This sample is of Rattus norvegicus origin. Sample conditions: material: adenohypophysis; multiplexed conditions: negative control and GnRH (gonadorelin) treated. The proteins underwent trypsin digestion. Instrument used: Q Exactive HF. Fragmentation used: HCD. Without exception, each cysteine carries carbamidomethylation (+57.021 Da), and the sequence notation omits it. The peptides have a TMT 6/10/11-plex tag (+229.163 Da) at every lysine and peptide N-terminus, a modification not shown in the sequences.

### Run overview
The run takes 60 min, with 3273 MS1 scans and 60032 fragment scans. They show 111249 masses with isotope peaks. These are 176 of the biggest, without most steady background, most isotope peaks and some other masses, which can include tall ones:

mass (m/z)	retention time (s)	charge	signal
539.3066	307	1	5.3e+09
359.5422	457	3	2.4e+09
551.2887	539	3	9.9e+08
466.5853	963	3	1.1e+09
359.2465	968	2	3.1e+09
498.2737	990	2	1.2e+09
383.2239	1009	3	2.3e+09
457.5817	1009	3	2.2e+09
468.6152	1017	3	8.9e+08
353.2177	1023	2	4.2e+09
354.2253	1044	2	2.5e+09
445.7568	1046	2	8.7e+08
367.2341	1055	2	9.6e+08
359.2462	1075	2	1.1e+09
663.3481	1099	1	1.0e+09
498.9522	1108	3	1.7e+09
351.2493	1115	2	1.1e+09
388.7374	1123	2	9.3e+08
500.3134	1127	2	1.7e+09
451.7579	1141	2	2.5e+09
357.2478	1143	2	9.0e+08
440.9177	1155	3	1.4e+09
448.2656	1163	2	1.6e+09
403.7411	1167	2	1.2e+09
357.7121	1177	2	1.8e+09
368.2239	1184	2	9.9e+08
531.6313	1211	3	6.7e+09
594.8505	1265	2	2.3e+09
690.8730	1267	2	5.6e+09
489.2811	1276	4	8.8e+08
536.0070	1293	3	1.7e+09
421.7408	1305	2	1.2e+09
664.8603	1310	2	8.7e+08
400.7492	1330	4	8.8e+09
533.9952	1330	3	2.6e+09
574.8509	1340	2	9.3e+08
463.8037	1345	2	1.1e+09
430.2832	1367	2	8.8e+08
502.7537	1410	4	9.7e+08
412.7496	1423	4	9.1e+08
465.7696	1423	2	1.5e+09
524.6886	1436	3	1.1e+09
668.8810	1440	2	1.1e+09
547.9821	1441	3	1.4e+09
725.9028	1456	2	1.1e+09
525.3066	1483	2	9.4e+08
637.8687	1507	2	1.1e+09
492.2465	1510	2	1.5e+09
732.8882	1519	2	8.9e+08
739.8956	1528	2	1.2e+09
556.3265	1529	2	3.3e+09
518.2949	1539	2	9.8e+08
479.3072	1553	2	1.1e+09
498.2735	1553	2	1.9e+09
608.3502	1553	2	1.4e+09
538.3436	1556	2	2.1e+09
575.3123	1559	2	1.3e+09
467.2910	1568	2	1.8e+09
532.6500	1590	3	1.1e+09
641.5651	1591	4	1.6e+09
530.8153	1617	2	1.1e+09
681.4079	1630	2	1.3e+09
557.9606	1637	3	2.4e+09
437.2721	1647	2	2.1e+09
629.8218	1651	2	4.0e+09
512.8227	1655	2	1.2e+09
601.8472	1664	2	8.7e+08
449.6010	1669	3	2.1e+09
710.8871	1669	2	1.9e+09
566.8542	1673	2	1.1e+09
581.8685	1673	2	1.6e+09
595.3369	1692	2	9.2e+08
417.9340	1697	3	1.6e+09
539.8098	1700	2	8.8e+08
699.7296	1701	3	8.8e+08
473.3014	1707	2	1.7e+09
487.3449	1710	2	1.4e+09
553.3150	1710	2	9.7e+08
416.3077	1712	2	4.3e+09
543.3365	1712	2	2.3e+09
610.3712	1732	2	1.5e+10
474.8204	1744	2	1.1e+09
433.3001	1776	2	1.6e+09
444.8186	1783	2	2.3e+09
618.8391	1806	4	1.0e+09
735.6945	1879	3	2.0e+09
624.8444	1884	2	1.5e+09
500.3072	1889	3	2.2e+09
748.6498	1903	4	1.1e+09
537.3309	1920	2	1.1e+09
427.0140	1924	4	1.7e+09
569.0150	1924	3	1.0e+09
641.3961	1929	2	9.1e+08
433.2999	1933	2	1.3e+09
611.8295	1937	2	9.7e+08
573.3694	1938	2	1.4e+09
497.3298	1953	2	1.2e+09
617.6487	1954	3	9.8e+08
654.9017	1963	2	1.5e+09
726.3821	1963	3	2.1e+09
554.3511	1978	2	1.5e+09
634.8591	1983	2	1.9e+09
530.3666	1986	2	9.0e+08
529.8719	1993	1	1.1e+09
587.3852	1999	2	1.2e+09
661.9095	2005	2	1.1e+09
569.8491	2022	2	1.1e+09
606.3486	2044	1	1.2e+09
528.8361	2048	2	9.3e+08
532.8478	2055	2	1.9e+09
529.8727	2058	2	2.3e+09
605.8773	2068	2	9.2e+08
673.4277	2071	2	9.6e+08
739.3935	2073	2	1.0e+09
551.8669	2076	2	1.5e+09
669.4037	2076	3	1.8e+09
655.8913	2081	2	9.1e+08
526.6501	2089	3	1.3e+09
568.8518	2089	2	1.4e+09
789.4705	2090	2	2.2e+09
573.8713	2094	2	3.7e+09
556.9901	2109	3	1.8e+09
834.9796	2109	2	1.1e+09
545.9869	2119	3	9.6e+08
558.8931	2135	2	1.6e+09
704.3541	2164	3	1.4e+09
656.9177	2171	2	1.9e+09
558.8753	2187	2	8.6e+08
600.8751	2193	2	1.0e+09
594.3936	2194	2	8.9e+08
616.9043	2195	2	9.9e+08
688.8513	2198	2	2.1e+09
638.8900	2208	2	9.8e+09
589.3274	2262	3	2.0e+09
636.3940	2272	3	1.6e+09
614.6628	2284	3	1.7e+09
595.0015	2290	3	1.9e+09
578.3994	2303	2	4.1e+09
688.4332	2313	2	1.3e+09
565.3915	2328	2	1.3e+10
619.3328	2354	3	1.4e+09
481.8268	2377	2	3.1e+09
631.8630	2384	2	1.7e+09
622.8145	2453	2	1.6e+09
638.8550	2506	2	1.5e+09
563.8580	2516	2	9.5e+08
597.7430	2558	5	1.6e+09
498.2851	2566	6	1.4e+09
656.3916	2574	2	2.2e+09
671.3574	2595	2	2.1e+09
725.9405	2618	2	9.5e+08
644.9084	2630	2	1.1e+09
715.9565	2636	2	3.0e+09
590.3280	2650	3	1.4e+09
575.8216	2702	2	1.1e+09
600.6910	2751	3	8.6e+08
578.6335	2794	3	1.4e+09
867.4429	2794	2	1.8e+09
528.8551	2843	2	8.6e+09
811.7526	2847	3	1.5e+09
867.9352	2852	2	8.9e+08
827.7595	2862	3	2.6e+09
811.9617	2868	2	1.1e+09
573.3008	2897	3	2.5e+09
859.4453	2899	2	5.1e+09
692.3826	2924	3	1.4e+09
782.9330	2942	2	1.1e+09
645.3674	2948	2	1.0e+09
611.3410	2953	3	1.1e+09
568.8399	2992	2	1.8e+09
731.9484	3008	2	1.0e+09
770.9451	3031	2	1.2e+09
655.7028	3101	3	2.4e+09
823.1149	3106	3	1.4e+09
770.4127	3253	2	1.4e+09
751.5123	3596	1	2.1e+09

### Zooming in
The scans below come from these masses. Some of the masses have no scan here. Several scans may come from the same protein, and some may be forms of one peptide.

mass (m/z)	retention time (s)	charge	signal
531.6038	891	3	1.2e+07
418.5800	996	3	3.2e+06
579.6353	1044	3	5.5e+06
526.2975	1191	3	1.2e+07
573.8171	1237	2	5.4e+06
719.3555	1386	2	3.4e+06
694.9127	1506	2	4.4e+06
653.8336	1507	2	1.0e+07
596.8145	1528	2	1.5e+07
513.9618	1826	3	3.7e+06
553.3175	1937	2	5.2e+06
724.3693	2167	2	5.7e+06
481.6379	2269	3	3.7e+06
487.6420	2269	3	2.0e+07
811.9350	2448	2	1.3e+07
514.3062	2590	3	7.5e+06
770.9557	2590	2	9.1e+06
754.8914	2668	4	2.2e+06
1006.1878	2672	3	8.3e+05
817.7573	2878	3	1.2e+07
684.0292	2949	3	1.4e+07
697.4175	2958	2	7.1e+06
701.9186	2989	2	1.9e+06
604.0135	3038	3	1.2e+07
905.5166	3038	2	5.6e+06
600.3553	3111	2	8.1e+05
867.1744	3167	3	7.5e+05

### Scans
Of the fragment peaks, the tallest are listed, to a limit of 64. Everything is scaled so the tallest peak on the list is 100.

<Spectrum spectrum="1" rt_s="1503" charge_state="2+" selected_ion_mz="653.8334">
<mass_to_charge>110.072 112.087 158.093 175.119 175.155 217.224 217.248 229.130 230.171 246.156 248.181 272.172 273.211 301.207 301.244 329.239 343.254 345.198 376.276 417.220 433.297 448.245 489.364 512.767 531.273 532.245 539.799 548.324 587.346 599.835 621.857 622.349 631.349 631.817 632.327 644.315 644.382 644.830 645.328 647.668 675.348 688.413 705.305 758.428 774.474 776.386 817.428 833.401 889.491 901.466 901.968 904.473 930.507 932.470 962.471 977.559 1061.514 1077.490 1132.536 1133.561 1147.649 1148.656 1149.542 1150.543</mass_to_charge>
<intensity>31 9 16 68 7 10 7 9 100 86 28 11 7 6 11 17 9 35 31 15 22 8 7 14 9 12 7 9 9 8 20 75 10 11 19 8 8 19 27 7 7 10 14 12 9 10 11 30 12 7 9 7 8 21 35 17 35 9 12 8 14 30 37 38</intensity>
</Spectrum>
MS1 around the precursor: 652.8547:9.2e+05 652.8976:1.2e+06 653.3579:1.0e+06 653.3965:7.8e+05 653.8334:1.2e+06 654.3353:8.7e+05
Assigned peaks:
ion	m/z
y1 +R	175.12
y2 +A	246.16
y6	675.35
y7 +T	776.39
y8 +W	962.47
b1 +D	345.20
b2 +W	531.27
b3 +T	632.33
b5 +SN	833.40
b6 +V	932.47
b7 +E	1061.51
y1-NH3	158.09
y2-NH3	229.13
a6	904.47
prec-H2O²⁺	644.83
immonium R-NH3	112.09
intact tag	230.17
prec-H2O²⁺ 13C	645.33
Call: DWTSNVEAR 99%
Source protein: Tankyrase 1 binding protein 1 (Tnks1bp1, D3ZF26)

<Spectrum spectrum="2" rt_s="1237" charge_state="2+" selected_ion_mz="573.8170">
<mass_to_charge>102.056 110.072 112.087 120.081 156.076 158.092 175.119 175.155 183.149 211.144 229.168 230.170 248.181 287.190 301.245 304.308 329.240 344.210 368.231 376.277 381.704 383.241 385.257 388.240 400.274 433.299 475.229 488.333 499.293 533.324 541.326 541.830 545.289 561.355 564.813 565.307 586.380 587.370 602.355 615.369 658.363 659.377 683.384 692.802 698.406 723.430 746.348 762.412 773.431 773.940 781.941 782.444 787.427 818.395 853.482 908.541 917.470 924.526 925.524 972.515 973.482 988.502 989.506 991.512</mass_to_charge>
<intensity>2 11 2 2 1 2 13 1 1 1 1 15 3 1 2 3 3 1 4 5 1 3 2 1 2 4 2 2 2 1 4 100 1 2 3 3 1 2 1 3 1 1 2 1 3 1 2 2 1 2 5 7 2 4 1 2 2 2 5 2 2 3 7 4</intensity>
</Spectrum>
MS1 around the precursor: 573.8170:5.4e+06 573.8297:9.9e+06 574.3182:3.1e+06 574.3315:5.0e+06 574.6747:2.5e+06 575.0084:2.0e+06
Assigned peaks:
ion	m/z
y1 +R	175.12
y6	658.36
y7 +C	818.40
b1 +V	329.24
b3 +CL	602.36
b4 +G	659.38
b5 +Q	787.43
b7 +AN	972.52
y1-NH3	158.09
a1	301.25
prec-H2O²⁺	564.81
prec-NH3²⁺	565.31
immonium R-NH3	112.09
intact tag	230.17
Call: VCLGQANR 90%
Source protein: Endothelin-converting enzyme-like 1 (Ecel1, Q9JHL3)

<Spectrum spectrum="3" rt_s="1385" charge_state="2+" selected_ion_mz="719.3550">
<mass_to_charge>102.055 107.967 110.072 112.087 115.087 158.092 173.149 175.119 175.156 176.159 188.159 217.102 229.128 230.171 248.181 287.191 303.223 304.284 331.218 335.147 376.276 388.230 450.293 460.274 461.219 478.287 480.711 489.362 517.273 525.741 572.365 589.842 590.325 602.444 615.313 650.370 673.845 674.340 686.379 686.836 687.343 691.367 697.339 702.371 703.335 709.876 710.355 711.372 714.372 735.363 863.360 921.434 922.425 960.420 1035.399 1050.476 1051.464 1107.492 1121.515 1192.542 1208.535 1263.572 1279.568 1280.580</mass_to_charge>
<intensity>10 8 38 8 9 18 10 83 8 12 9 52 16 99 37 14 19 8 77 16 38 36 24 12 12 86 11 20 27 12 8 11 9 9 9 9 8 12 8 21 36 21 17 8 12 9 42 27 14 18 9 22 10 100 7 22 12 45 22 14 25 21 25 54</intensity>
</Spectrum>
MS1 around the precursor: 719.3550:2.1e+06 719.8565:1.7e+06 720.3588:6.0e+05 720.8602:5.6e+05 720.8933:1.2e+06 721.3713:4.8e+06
Assigned peaks:
ion	m/z
y1 +R	175.12
y4 +AAA	388.23
y5 +E	517.27
y7 +GE	703.34
y8 +C	863.36
y9 +P	960.42
y9²⁺	480.71
y10 +F	1107.49
b1 +T	331.22
b2 +F	478.29
b4 +PC	735.36
b6 +GE	921.43
b7 +E	1050.48
b8 +A	1121.52
b9 +A	1192.54
y1-NH3	158.09
y2-NH3	229.13
b2-H2O	460.27
a1	303.22
a2	450.29
prec-H2O²⁺	710.36
immonium E	102.06
immonium R-NH3	112.09
intact tag	230.17
Call: TFPCGEEAAAR 99%
Source protein: Tankyrase 1 binding protein 1 (Tnks1bp1, D3ZF26)

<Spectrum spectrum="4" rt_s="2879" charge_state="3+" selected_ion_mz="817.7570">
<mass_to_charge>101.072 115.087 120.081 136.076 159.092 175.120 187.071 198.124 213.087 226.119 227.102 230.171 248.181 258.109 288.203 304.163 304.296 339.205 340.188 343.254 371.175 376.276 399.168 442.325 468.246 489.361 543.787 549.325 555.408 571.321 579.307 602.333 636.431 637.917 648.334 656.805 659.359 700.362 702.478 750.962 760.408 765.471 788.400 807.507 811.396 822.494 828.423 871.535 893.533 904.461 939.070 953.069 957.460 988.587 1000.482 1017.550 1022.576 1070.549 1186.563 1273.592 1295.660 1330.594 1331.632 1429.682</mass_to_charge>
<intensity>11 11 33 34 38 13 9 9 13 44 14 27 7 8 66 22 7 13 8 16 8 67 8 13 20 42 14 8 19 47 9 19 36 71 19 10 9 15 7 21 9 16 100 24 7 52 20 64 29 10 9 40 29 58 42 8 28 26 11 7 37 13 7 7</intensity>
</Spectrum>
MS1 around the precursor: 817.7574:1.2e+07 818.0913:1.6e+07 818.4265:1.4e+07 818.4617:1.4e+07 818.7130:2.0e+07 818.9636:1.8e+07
Assigned peaks:
ion	m/z
y1 +K	376.28
y2 +L	489.36
y3 +F	636.43
y4 +E	765.47
y5 +G	822.49
y6 +A	893.53
y7 +E	1022.58
b4	602.33
b5 +G	659.36
b6 +E	788.40
b8 +PD	1000.48
b9 +W	1186.56
b10 +S	1273.59
b12 +GV	1429.68
a6	760.41
int EAG	258.11
int PDW	399.17
immonium F	120.08
immonium W	159.09
intact tag	230.17
Call: ESGVGEPDWSGVEAGEFLK 99%
Source protein: Tankyrase 1 binding protein 1 (Tnks1bp1, D3ZF26)
Apparently also in the isolation window: IVIFQSKPEIQYAPQLEQEPADLR/4 at m/z 818.46, with y1 175.12, y2 288.20, b2 442.33, b3 555.41, y5 571.32, y6 700.36, b4 702.48, y7 828.42, y8 957.46, y9 1070.55, y11 1295.66

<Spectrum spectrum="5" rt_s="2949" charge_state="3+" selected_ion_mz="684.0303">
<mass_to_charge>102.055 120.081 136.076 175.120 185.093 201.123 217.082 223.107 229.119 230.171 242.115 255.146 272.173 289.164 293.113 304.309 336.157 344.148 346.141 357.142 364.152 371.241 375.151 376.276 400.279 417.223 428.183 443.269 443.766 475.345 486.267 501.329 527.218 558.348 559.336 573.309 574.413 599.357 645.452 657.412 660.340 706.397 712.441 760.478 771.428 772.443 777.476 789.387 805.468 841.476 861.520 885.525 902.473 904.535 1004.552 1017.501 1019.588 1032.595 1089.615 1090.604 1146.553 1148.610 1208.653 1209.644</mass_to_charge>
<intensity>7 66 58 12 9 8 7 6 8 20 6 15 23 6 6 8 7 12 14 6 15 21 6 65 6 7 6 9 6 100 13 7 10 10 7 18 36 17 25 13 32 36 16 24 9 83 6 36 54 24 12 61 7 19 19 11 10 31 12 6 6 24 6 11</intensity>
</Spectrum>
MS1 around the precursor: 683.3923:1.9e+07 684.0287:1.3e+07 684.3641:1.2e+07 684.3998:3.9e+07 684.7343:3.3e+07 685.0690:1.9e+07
Assigned peaks:
ion	m/z
y1 +R	175.12
y2 +N	289.16
y3 +Q	417.22
y5 +GV	573.31
y6 +S	660.34
y7 +E	789.39
y8 +I	902.47
y9 +D	1017.50
y10 +E	1146.55
b3 +IES	559.34
b4 +F	706.40
b5 +V	805.47
b6 +V	904.54
b8 +ED	1148.61
a5	777.48
int VED	344.15
int ESF-H2O	346.14
int ESF	364.15
immonium E	102.06
immonium F	120.08
intact tag	230.17
Call: IESFVVEDIESGVQNR 99%
Source protein: RNA helicase (Rig1, A0A8I6GKW7)

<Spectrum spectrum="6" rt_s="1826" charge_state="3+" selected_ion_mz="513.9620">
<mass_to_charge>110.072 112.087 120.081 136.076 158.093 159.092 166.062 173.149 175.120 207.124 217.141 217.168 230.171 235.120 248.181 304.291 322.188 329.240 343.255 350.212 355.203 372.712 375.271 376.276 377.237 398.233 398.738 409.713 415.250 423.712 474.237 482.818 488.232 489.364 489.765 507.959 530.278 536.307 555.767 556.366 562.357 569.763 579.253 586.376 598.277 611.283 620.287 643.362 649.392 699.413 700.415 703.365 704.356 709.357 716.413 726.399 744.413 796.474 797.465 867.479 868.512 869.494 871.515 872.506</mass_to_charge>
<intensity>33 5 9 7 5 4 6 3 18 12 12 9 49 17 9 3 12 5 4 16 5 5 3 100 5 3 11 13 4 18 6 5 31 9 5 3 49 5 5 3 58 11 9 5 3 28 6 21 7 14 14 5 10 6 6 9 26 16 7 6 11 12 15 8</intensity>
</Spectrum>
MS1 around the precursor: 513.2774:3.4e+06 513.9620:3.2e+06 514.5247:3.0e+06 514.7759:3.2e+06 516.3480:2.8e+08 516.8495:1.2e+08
Assigned peaks:
ion	m/z
y1 +K	376.28
y2 +W	562.36
y3 +H	699.41
y3²⁺	350.21
y4 +P	796.47
y4²⁺	398.74
b2 +GQ	415.25
b3 +D	530.28
b4 +L	643.36
b5 +T	744.41
b7²⁺ +PH	489.77
b5-H2O	726.40
a5	716.41
prec-H2O³⁺	507.96
int PH-CO	207.12
int PH	235.12
immonium H	110.07
immonium W	159.09
intact tag	230.17
Call: GQDLTPHWK 99%
Source protein: Protein FAM234B (Fam234b, D3ZWJ9)

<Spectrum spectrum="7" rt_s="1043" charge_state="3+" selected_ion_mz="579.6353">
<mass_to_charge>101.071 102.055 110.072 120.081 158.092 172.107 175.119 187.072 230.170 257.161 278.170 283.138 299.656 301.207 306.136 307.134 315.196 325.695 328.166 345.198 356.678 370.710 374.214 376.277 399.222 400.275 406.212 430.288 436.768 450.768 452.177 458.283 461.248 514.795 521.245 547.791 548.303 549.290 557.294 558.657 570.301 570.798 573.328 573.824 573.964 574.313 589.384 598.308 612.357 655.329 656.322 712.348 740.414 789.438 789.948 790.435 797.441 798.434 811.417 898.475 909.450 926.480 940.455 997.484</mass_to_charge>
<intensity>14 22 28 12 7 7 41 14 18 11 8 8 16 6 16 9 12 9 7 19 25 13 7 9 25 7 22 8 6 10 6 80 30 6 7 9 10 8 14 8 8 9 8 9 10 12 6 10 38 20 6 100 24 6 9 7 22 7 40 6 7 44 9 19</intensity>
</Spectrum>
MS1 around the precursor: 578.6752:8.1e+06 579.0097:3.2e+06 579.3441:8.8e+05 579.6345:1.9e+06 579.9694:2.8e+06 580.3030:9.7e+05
Assigned peaks:
ion	m/z
y1 +R	175.12
y3 +QA	374.21
y4 +S	461.25
y5 +H	598.31
y5²⁺	299.66
y6 +G	655.33
y6²⁺	328.17
y7 +G	712.35
y7²⁺	356.68
y8 +V	811.42
y8²⁺	406.21
y9 +E	940.46
y10 +G	997.48
b1 +D	345.20
b2 +L	458.28
b4 +PG	612.36
b5 +Q	740.41
b6 +G	797.44
b7 +E	926.48
y1-NH3	158.09
b7-NH3	909.45
a2	430.29
prec-NH3³⁺	573.96
int GE	187.07
int PGQ	283.14
immonium Q	101.07
immonium E	102.06
immonium H	110.07
intact tag	230.17
Call: DLPGQGEVGGHSQAR 99%
Source protein: Tankyrase 1 binding protein 1 (Tnks1bp1, D3ZF26)

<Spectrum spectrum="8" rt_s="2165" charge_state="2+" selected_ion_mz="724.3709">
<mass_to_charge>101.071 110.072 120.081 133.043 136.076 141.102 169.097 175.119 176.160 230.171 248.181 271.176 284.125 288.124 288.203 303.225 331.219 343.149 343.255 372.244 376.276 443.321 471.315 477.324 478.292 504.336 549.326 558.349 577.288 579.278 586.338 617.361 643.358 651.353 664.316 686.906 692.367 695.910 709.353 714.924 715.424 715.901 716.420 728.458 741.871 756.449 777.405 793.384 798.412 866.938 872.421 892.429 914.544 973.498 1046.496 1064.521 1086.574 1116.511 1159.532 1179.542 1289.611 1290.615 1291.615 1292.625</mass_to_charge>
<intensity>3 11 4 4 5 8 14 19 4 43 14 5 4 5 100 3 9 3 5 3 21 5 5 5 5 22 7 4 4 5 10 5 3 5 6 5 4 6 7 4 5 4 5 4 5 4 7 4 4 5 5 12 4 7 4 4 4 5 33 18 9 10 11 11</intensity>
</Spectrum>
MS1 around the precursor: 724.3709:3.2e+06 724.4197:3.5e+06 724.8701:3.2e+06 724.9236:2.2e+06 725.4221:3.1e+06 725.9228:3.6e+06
Assigned peaks:
ion	m/z
y1 +R	175.12
y2 +I	288.20
y9	1116.51
b1 +T	331.22
b2 +F	478.29
b3 +A	549.33
b4 +C	709.35
b5 +Y	872.42
b8 +TAD	1159.53
y2-NH3	271.18
a1	303.23
immonium F	120.08
immonium C(cam)	133.04
immonium Y	136.08
intact tag	230.17
Call: TFACYTADIR selected as M+1 99%
Source protein: RNA helicase (Rig1, A0A8I6GKW7)

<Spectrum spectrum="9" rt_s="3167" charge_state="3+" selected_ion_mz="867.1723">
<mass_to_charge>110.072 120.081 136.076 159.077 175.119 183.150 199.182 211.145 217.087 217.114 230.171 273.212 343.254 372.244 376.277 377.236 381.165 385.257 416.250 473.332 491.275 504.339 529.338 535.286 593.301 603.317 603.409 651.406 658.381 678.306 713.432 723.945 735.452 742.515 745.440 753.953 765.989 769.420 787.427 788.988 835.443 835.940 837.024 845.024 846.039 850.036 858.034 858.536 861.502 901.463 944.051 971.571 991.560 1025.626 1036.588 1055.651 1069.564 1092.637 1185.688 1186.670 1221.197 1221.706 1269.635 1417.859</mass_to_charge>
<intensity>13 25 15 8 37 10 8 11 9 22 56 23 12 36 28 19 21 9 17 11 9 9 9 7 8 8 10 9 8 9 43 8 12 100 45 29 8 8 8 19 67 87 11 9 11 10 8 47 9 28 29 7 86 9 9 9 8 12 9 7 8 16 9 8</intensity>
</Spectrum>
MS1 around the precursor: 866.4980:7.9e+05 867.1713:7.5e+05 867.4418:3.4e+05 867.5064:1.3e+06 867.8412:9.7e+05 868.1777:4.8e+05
Assigned peaks:
ion	m/z
y1 +R	175.12
y7	713.43
y11	1417.86
y12²⁺ +L	765.99
y14²⁺ +PA	850.04
y16²⁺ +EN	971.57
y18²⁺ +IE	1092.64
b1 +W	416.25
b2 +I	529.34
b3 +E	658.38
b4 +E	787.43
b5 +N	901.46
b7 +PA	1069.56
b12²⁺	944.05
b4-H2O	769.42
prec-NH3³⁺	861.50
immonium F	120.08
intact tag	230.17
Call: WIEENPALSFLKPGILTGR 99%
Source protein: RNA helicase (Rig1, A0A8I6GKW7)

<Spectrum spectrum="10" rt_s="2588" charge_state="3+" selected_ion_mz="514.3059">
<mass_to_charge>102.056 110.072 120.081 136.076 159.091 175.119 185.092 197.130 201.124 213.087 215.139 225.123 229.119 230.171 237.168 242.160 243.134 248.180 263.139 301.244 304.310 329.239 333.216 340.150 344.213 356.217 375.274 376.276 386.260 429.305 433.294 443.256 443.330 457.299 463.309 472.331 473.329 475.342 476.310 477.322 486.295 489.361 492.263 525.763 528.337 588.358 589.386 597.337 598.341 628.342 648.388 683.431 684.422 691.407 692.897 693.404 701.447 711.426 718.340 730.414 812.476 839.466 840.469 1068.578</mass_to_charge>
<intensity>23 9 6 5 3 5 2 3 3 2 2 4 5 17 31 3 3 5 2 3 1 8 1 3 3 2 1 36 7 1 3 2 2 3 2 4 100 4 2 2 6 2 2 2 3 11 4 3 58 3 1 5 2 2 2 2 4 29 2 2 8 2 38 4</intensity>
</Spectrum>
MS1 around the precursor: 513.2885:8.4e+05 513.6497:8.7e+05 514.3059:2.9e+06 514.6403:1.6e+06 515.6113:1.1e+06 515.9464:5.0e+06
Assigned peaks:
ion	m/z
y1 +K	376.28
y2 +P	473.33
y2²⁺	237.17
y3 +D	588.36
y4 +L	701.45
b1 +V	329.24
b2 +G	386.26
b4 +PD	598.34
b5 +L	711.43
b6 +E	840.47
b8 +LD	1068.58
y4-H2O	683.43
y5-H2O	812.48
a1	301.24
int PD-CO	185.09
int DL-CO	201.12
int PD	213.09
int LE-CO	215.14
int LE-H2O	225.12
int DL	229.12
int LE	243.13
int LEL	356.22
immonium E	102.06
intact tag	230.17
Call: VGPDLELDPK 99%
Source protein: Tankyrase 1 binding protein 1 (Tnks1bp1, D3ZF26)

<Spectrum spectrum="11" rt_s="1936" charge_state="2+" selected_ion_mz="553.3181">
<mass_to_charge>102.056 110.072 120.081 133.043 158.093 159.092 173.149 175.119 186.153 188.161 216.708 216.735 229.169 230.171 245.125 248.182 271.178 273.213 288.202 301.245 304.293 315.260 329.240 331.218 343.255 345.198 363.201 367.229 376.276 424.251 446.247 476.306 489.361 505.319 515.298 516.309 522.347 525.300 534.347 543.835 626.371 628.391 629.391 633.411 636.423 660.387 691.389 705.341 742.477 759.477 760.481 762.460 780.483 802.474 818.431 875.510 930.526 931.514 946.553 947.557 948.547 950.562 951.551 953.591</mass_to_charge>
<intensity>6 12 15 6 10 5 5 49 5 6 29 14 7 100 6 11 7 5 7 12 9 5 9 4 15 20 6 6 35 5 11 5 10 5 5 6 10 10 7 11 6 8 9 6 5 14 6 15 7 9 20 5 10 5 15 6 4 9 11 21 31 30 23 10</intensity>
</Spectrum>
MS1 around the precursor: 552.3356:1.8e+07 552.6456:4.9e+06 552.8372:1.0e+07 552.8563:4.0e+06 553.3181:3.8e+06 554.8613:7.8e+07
Assigned peaks: no assignments
Call: unidentified

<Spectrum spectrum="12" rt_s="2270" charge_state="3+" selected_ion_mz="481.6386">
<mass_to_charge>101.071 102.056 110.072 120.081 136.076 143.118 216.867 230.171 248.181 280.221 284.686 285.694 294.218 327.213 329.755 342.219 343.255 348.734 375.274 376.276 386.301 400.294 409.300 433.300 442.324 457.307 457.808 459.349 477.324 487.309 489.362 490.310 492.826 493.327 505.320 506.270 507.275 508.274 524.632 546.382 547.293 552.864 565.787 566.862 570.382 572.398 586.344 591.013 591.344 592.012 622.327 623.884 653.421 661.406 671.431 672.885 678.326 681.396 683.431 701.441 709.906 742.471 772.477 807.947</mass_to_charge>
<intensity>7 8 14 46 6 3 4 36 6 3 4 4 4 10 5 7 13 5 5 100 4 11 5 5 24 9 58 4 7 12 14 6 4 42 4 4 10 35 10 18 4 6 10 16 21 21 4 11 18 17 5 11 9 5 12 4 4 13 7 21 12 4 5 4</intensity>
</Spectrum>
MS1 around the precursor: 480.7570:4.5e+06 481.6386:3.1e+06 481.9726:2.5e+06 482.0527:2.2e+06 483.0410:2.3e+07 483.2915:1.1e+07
Assigned peaks:
ion	m/z
y1 +K	376.28
y3 +LT[-18.0106]	572.40
y4 +E	701.44
y5 +A	772.48
b1 +L	343.26
b2 +V	442.32
b3 +Q	570.38
b4 +T	671.43
b5 +A	742.47
y4-H2O	683.43
y4-H2O²⁺	342.22
b4-H2O	653.42
immonium Q	101.07
immonium E	102.06
intact tag	230.17
Call: LVQTAELT[-18.0106]K 45%; or LVQTAE[-18.0106]LTK 20%
The peaks do not settle the modification site.
Source protein: Glia maturation factor beta (Gmfb, Q63228), if the peptide is right

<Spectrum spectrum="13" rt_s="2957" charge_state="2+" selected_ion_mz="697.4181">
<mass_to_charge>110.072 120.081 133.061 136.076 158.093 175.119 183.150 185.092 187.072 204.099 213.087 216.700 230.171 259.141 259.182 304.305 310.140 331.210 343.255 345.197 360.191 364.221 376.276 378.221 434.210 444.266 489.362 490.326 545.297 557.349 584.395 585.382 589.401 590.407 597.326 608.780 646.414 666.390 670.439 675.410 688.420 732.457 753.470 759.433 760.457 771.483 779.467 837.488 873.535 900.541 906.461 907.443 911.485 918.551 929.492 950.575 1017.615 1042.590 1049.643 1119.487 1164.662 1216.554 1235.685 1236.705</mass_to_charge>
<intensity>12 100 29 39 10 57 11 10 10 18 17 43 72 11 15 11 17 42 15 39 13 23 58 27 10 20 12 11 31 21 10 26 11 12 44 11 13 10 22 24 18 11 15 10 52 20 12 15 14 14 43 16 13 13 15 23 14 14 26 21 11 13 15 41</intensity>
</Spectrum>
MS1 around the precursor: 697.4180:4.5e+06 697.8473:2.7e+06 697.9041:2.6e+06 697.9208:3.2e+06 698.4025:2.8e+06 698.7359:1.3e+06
Assigned peaks:
ion	m/z
y1 +R	175.12
y7	837.49
y8 +L	950.58
y9 +V	1049.64
b1 +D	345.20
b2 +V	444.27
b3 +L	557.35
b4 +L	670.44
b5 +T	771.48
b6 +F	918.55
b7 +V	1017.62
y1-NH3	158.09
y2-NH3	259.14
y3-NH3	360.19
b5-H2O	753.47
b6-H2O	900.54
prec-H2O²⁺	688.42
immonium F	120.08
intact tag	230.17
Call: DVLLTFVTTR 99%
Source protein: Protein FAM234B (Fam234b, D3ZWJ9)

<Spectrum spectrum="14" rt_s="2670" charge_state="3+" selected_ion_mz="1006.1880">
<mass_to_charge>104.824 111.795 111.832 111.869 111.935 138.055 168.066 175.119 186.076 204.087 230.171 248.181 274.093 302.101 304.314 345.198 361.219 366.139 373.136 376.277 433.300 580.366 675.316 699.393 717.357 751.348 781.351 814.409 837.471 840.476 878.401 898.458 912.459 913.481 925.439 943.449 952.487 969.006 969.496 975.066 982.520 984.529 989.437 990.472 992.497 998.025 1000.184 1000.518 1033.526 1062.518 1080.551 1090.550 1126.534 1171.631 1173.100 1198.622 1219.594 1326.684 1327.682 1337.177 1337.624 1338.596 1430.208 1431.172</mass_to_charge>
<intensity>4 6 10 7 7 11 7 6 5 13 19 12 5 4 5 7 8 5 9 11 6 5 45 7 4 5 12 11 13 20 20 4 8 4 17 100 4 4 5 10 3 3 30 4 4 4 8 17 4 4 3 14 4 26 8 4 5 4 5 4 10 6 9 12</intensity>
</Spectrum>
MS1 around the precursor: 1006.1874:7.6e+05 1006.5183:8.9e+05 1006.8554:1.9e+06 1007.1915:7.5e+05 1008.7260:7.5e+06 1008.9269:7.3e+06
Assigned peaks:
ion	m/z
y1 +K	376.28
y2 +G	433.30
y3 +F	580.37
y5 +QE	837.47
y6 +D	952.49
y7 +Q	1080.55
y10²⁺ +KEL	840.48
y13²⁺ +SLD	998.03
y16²⁺ +PYS	1171.63
b1 +D	345.20
b4 +SQD	675.32
b10	1337.62
b12²⁺ +KE	912.46
b13²⁺ +L	969.01
b15²⁺ +QD	1090.55
y19-H2O²⁺	1327.68
prec-H2O³⁺	1000.18
prec-NH3³⁺	1000.52
int DQE	373.14
intact tag	230.17
Call: DSQDPYSSLDKELQDQEFGK 99%
Source protein: Tankyrase 1 binding protein 1 (Tnks1bp1, D3ZF26)

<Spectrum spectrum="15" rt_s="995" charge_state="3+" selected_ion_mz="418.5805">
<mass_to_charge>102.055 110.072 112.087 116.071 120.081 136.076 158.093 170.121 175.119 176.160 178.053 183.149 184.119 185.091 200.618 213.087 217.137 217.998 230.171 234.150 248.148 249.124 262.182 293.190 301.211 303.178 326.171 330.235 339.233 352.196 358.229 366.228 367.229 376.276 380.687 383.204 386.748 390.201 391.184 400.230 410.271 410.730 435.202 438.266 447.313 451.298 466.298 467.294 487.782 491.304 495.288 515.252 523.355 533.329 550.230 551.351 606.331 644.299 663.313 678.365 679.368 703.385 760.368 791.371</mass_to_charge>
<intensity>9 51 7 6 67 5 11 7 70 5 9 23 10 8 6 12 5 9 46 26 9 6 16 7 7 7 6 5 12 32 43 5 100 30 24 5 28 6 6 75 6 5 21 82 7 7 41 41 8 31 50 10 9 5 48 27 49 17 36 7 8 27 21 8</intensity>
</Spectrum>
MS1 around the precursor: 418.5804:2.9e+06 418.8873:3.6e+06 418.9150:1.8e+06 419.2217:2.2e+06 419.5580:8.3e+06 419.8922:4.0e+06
Assigned peaks:
ion	m/z
y1 +K	376.28
y2 +D	491.30
y3 +D	606.33
y4 +P	703.39
y4²⁺	352.20
b1 +H	367.23
b1²⁺	184.12
b2 +A	438.27
b3 +I	551.35
a1	339.23
a2	410.27
a3	523.36
int IPD	326.17
immonium H	110.07
intact tag	230.17
Call: HAIPDDK 99%
Source protein: Endothelin-converting enzyme-like 1 (Ecel1, Q9JHL3)

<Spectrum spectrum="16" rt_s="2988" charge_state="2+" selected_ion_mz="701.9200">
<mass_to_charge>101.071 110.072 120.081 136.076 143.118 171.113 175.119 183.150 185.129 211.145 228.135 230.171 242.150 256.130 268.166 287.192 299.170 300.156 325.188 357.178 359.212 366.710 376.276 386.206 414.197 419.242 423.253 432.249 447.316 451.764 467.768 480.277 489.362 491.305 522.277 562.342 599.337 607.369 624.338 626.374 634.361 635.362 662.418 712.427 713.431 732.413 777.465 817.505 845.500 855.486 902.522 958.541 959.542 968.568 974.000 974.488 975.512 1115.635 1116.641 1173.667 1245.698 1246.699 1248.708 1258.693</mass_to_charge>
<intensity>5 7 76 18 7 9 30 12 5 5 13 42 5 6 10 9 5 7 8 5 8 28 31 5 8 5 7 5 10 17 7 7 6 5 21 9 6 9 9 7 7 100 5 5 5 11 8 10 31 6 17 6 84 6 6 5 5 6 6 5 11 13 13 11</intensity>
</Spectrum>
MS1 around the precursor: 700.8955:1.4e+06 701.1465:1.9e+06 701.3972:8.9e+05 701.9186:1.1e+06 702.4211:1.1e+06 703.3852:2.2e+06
Assigned peaks:
ion	m/z
y1 +R	175.12
y7	777.47
y10 +PIE	1116.64
b1 +G	287.19
b4 +PIE	626.37
b7 +AAS	855.49
b8 +L	968.57
b9 +F	1115.64
immonium F	120.08
intact tag	230.17
Call: GPIEAASLFLR 99%
Source protein: RNA helicase (Rig1, A0A8I6GKW7)
Apparently also in the isolation window: ASGPGLNTTGVPASLPVEFTIDAK/4 at m/z 700.90, with y1 376.28, y2 447.32, y3 562.34, b5 599.34, b6 712.43, y9 1248.71

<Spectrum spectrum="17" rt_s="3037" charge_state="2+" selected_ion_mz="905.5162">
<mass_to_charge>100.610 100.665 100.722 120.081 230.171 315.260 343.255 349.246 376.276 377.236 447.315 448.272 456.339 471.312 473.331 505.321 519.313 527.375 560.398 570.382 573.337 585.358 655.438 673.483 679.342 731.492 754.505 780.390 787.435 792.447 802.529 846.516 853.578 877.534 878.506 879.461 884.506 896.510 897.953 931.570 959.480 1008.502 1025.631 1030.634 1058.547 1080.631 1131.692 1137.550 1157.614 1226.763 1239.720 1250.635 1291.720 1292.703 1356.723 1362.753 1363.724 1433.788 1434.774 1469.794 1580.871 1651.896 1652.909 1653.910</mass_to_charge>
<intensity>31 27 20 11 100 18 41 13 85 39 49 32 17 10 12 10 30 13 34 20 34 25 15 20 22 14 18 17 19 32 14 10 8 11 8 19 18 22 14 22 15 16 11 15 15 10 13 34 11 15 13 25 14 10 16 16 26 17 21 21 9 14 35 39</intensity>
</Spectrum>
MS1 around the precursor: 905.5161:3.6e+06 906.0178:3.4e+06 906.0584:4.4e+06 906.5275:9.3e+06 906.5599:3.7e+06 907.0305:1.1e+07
Assigned peaks:
ion	m/z
y1 +K	376.28
y2 +A	447.32
y3 +L	560.40
y4 +I	673.48
y5 +E	802.53
y6 +E	931.57
y7 +V	1030.63
y8 +T	1131.69
y9 +C	1291.72
y10 +A	1362.75
y11 +A	1433.79
b1 +F	377.24
b2 +A	448.27
b3 +A	519.31
b4 +C	679.34
b5 +T	780.39
b6 +V	879.46
b7 +E	1008.50
b8 +E	1137.55
b9 +I	1250.64
b10 +L	1363.72
b11 +A	1434.77
a1	349.25
prec-H2O²⁺	896.51
immonium F	120.08
intact tag	230.17
Call: FAACTVEEILAK 99%
Source protein: Tankyrase 1 binding protein 1 (Tnks1bp1, D3ZF26)

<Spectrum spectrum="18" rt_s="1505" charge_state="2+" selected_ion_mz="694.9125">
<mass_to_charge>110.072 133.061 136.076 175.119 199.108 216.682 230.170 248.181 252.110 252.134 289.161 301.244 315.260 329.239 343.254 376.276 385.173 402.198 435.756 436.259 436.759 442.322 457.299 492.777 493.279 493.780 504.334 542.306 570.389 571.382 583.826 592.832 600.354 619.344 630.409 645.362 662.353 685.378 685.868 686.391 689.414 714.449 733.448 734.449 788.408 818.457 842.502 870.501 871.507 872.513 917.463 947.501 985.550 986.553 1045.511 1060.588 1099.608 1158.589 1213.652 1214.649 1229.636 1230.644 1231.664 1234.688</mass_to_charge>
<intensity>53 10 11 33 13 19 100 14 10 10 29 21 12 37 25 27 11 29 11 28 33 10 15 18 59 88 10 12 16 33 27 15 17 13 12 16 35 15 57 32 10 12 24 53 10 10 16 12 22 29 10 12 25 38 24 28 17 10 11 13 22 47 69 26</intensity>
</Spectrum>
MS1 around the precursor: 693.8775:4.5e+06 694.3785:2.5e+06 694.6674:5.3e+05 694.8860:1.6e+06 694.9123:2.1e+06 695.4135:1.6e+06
Assigned peaks:
ion	m/z
y1 +K	376.28
y2 +Q	504.33
y4 +NA	689.41
y5 +E	818.46
y6 +E	947.50
y7 +L	1060.59
b1 +V	329.24
b2 +L	442.32
a1	301.24
intact tag	230.17
Call: VLEENAQK 90%
Source protein: VPS39 subunit of HOPS complex (Vps39, A0A0G2KA50)

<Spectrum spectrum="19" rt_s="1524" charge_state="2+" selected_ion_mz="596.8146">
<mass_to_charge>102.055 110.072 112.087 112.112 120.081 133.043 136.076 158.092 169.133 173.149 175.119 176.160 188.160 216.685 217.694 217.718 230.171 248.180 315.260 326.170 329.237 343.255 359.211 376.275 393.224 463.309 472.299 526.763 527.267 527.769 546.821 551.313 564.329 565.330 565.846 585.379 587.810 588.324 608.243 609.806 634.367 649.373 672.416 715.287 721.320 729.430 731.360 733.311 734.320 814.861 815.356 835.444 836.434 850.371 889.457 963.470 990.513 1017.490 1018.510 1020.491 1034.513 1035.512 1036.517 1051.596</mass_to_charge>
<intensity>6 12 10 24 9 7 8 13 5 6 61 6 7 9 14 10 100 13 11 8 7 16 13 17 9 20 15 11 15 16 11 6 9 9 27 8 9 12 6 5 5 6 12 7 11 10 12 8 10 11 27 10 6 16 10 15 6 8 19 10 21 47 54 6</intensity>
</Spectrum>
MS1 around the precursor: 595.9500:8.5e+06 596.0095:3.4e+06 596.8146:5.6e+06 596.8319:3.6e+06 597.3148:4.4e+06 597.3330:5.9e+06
Assigned peaks:
ion	m/z
y1 +R	175.12
y5	608.24
y6 +L	721.32
y7 +E	850.37
b1 +I	343.26
b2 +E	472.30
b3 +L	585.38
b4 +S	672.42
b5 +G	729.43
b6 +C	889.46
b7 +E	1018.51
y1-NH3	158.09
a1	315.26
a7	990.51
prec-H2O²⁺	587.81
immonium E	102.06
immonium R-NH3	112.09
immonium C(cam)	133.04
intact tag	230.17
Call: IELSGCER 99%
Source protein: Methylated-DNA--protein-cysteine methyltransferase (Mgmt, P24528)

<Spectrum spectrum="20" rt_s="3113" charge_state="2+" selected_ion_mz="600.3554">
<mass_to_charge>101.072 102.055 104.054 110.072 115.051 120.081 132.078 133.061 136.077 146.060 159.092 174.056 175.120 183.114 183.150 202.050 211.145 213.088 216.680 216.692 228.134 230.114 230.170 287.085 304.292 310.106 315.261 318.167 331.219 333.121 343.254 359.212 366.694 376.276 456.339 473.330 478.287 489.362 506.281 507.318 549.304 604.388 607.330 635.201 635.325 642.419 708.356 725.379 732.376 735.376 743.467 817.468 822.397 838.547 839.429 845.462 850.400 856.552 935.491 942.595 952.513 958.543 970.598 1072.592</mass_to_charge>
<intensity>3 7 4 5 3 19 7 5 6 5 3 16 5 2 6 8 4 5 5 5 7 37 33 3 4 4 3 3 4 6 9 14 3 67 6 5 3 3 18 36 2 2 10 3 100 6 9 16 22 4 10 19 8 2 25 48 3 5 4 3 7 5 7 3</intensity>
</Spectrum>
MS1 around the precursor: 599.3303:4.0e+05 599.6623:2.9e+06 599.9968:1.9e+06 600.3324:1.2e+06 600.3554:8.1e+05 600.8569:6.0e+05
Assigned peaks:
ion	m/z
y1 +N	133.06
y2 +P	230.11
b1 +I	343.25
b2 +L	456.34
b3 +W	642.42
b4 +T	743.47
b5 +L	856.55
b6 +N	970.60
y1-H2O	115.05
y2-NH3	213.09
b5-H2O	838.55
a1	315.26
a6	942.60
immonium W	159.09
intact tag	230.17
Call: ILWTLNPN 99%
Source protein: Protein FAM234B (Fam234b, D3ZWJ9)

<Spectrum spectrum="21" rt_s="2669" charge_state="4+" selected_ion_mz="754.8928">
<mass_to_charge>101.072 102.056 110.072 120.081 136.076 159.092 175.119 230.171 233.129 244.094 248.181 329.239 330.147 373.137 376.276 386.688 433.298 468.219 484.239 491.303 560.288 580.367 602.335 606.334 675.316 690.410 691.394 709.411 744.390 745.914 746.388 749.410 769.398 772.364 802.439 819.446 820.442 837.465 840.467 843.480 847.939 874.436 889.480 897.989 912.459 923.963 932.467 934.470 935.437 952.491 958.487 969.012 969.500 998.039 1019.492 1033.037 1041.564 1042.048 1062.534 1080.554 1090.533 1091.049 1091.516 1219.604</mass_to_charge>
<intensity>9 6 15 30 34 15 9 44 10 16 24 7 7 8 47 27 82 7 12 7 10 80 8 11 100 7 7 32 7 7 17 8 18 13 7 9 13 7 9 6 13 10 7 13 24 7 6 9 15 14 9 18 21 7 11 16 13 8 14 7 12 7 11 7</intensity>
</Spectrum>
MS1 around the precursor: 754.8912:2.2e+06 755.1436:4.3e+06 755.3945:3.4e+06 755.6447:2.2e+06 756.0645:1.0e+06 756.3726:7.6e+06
Same neutral mass as scan 14, in a different charge state and at about the same time. Shared peaks include scan 14's y1, y2, y3, y5, y6, y7, y10²⁺ and y13²⁺.
Assigned peaks:
ion	m/z
y1 +K	376.28
y2 +G	433.30
y3 +F	580.37
y4 +E	709.41
y5 +Q	837.47
y6 +D	952.49
y7 +Q	1080.55
y10²⁺ +KEL	840.47
y11²⁺ +D	897.99
y13²⁺ +SL	998.04
y14²⁺ +S	1041.56
b3 +DSQ	560.29
b4 +D	675.32
b5 +P	772.36
b6 +Y	935.44
b11²⁺	847.94
b12²⁺ +E	912.46
b13²⁺ +L	969.01
b14²⁺ +Q	1033.04
b15²⁺ +D	1090.53
y4-H2O	691.39
y5-NH3	820.44
y7-H2O	1062.53
y11-NH3²⁺	889.48
int QD	244.09
int DQE	373.14
int DKE	602.34
immonium Q	101.07
immonium E	102.06
immonium F	120.08
immonium Y	136.08
intact tag	230.17
Call: DSQDPYSSLDKELQDQEFGK 99%
Source protein: Tankyrase 1 binding protein 1 (Tnks1bp1, D3ZF26)

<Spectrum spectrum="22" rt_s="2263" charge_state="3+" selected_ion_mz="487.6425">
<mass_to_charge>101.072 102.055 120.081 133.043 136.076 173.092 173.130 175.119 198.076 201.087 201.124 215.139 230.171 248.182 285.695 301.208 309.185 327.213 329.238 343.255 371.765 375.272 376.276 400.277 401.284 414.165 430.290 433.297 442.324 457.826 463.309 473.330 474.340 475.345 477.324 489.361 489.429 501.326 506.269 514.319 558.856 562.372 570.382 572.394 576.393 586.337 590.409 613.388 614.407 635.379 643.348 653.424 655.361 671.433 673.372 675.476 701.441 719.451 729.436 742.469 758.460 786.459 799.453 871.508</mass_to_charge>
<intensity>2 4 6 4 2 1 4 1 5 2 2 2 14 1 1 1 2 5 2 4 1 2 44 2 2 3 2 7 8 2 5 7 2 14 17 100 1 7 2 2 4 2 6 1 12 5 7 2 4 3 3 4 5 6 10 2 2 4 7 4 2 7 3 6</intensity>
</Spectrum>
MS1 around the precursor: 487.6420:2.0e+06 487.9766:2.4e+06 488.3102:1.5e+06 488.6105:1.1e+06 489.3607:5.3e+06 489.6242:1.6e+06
Assigned peaks:
ion	m/z
y1 +K	376.28
y2 +T	477.32
y3 +L	590.41
y4 +E	719.45
b1 +L	343.26
b2 +V	442.32
b3 +Q	570.38
b4 +T	671.43
b5 +A	742.47
b6 +E	871.51
y3-H2O	572.39
y4-H2O	701.44
b4-H2O	653.42
immonium Q	101.07
immonium E	102.06
intact tag	230.17
Call: LVQTAELTK 99%
Source protein: Glia maturation factor beta (Gmfb, Q63228)

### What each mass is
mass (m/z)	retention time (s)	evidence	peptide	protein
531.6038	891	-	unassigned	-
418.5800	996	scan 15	HAIPDDK	Ecel1
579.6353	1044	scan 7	DLPGQGEVGGHSQAR	Tnks1bp1
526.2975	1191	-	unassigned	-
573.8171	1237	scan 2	VCLGQANR	Ecel1
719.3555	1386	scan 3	TFPCGEEAAAR	Tnks1bp1
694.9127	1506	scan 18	VLEENAQK	Vps39
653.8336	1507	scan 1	DWTSNVEAR	Tnks1bp1
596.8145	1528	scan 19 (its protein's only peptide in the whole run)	IELSGCER	Mgmt (rests on one peptide)
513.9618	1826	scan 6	GQDLTPHWK	Fam234b
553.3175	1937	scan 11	unassigned	-
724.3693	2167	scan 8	TFACYTADIR selected as M+1	Rig1
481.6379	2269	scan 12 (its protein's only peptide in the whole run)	LVQTAELT[-18.0106]K (only a guess)	Gmfb, if the peptide is right (rests on one peptide)
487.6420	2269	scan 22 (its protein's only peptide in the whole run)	LVQTAELTK	Gmfb (rests on one peptide)
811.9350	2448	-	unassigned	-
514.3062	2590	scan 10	VGPDLELDPK	Tnks1bp1
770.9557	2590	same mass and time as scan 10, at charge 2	VGPDLELDPK	Tnks1bp1
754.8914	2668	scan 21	DSQDPYSSLDKELQDQEFGK	Tnks1bp1
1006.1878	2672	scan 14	DSQDPYSSLDKELQDQEFGK	Tnks1bp1
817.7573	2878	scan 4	ESGVGEPDWSGVEAGEFLK	Tnks1bp1
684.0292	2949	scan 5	IESFVVEDIESGVQNR	Rig1
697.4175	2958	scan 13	DVLLTFVTTR	Fam234b
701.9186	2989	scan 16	GPIEAASLFLR	Rig1
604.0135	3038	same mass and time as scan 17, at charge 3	FAACTVEEILAK	Tnks1bp1
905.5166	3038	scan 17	FAACTVEEILAK	Tnks1bp1
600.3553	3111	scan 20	ILWTLNPN	Fam234b
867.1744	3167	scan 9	WIEENPALSFLKPGILTGR	Rig1

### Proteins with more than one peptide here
- Scans 1, 3, 4, 7, 10, 14, 17 and 21: 7 peptides of Tankyrase 1 binding protein 1 (Tnks1bp1, D3ZF26). These scans cover residues 151-162, 397-407, 840-859, 1204-1212, 1215-1248 and 1345-1354 of its 1705 residues.
- Scans 2 and 15: 2 peptides of Endothelin-converting enzyme-like 1 (Ecel1, Q9JHL3). These scans cover residues 139-145 and 440-447 of its 775 residues.
- Scans 5, 8, 9 and 16: 4 peptides of RNA helicase (Rig1, A0A8I6GKW7). These scans cover residues 49-59, 647-665, 816-825 and 890-905 of its 926 residues.
- Scans 6, 13 and 20: 3 peptides of Protein FAM234B (Fam234b, D3ZWJ9). These scans cover residues 164-173, 245-252 and 415-423 of its 624 residues.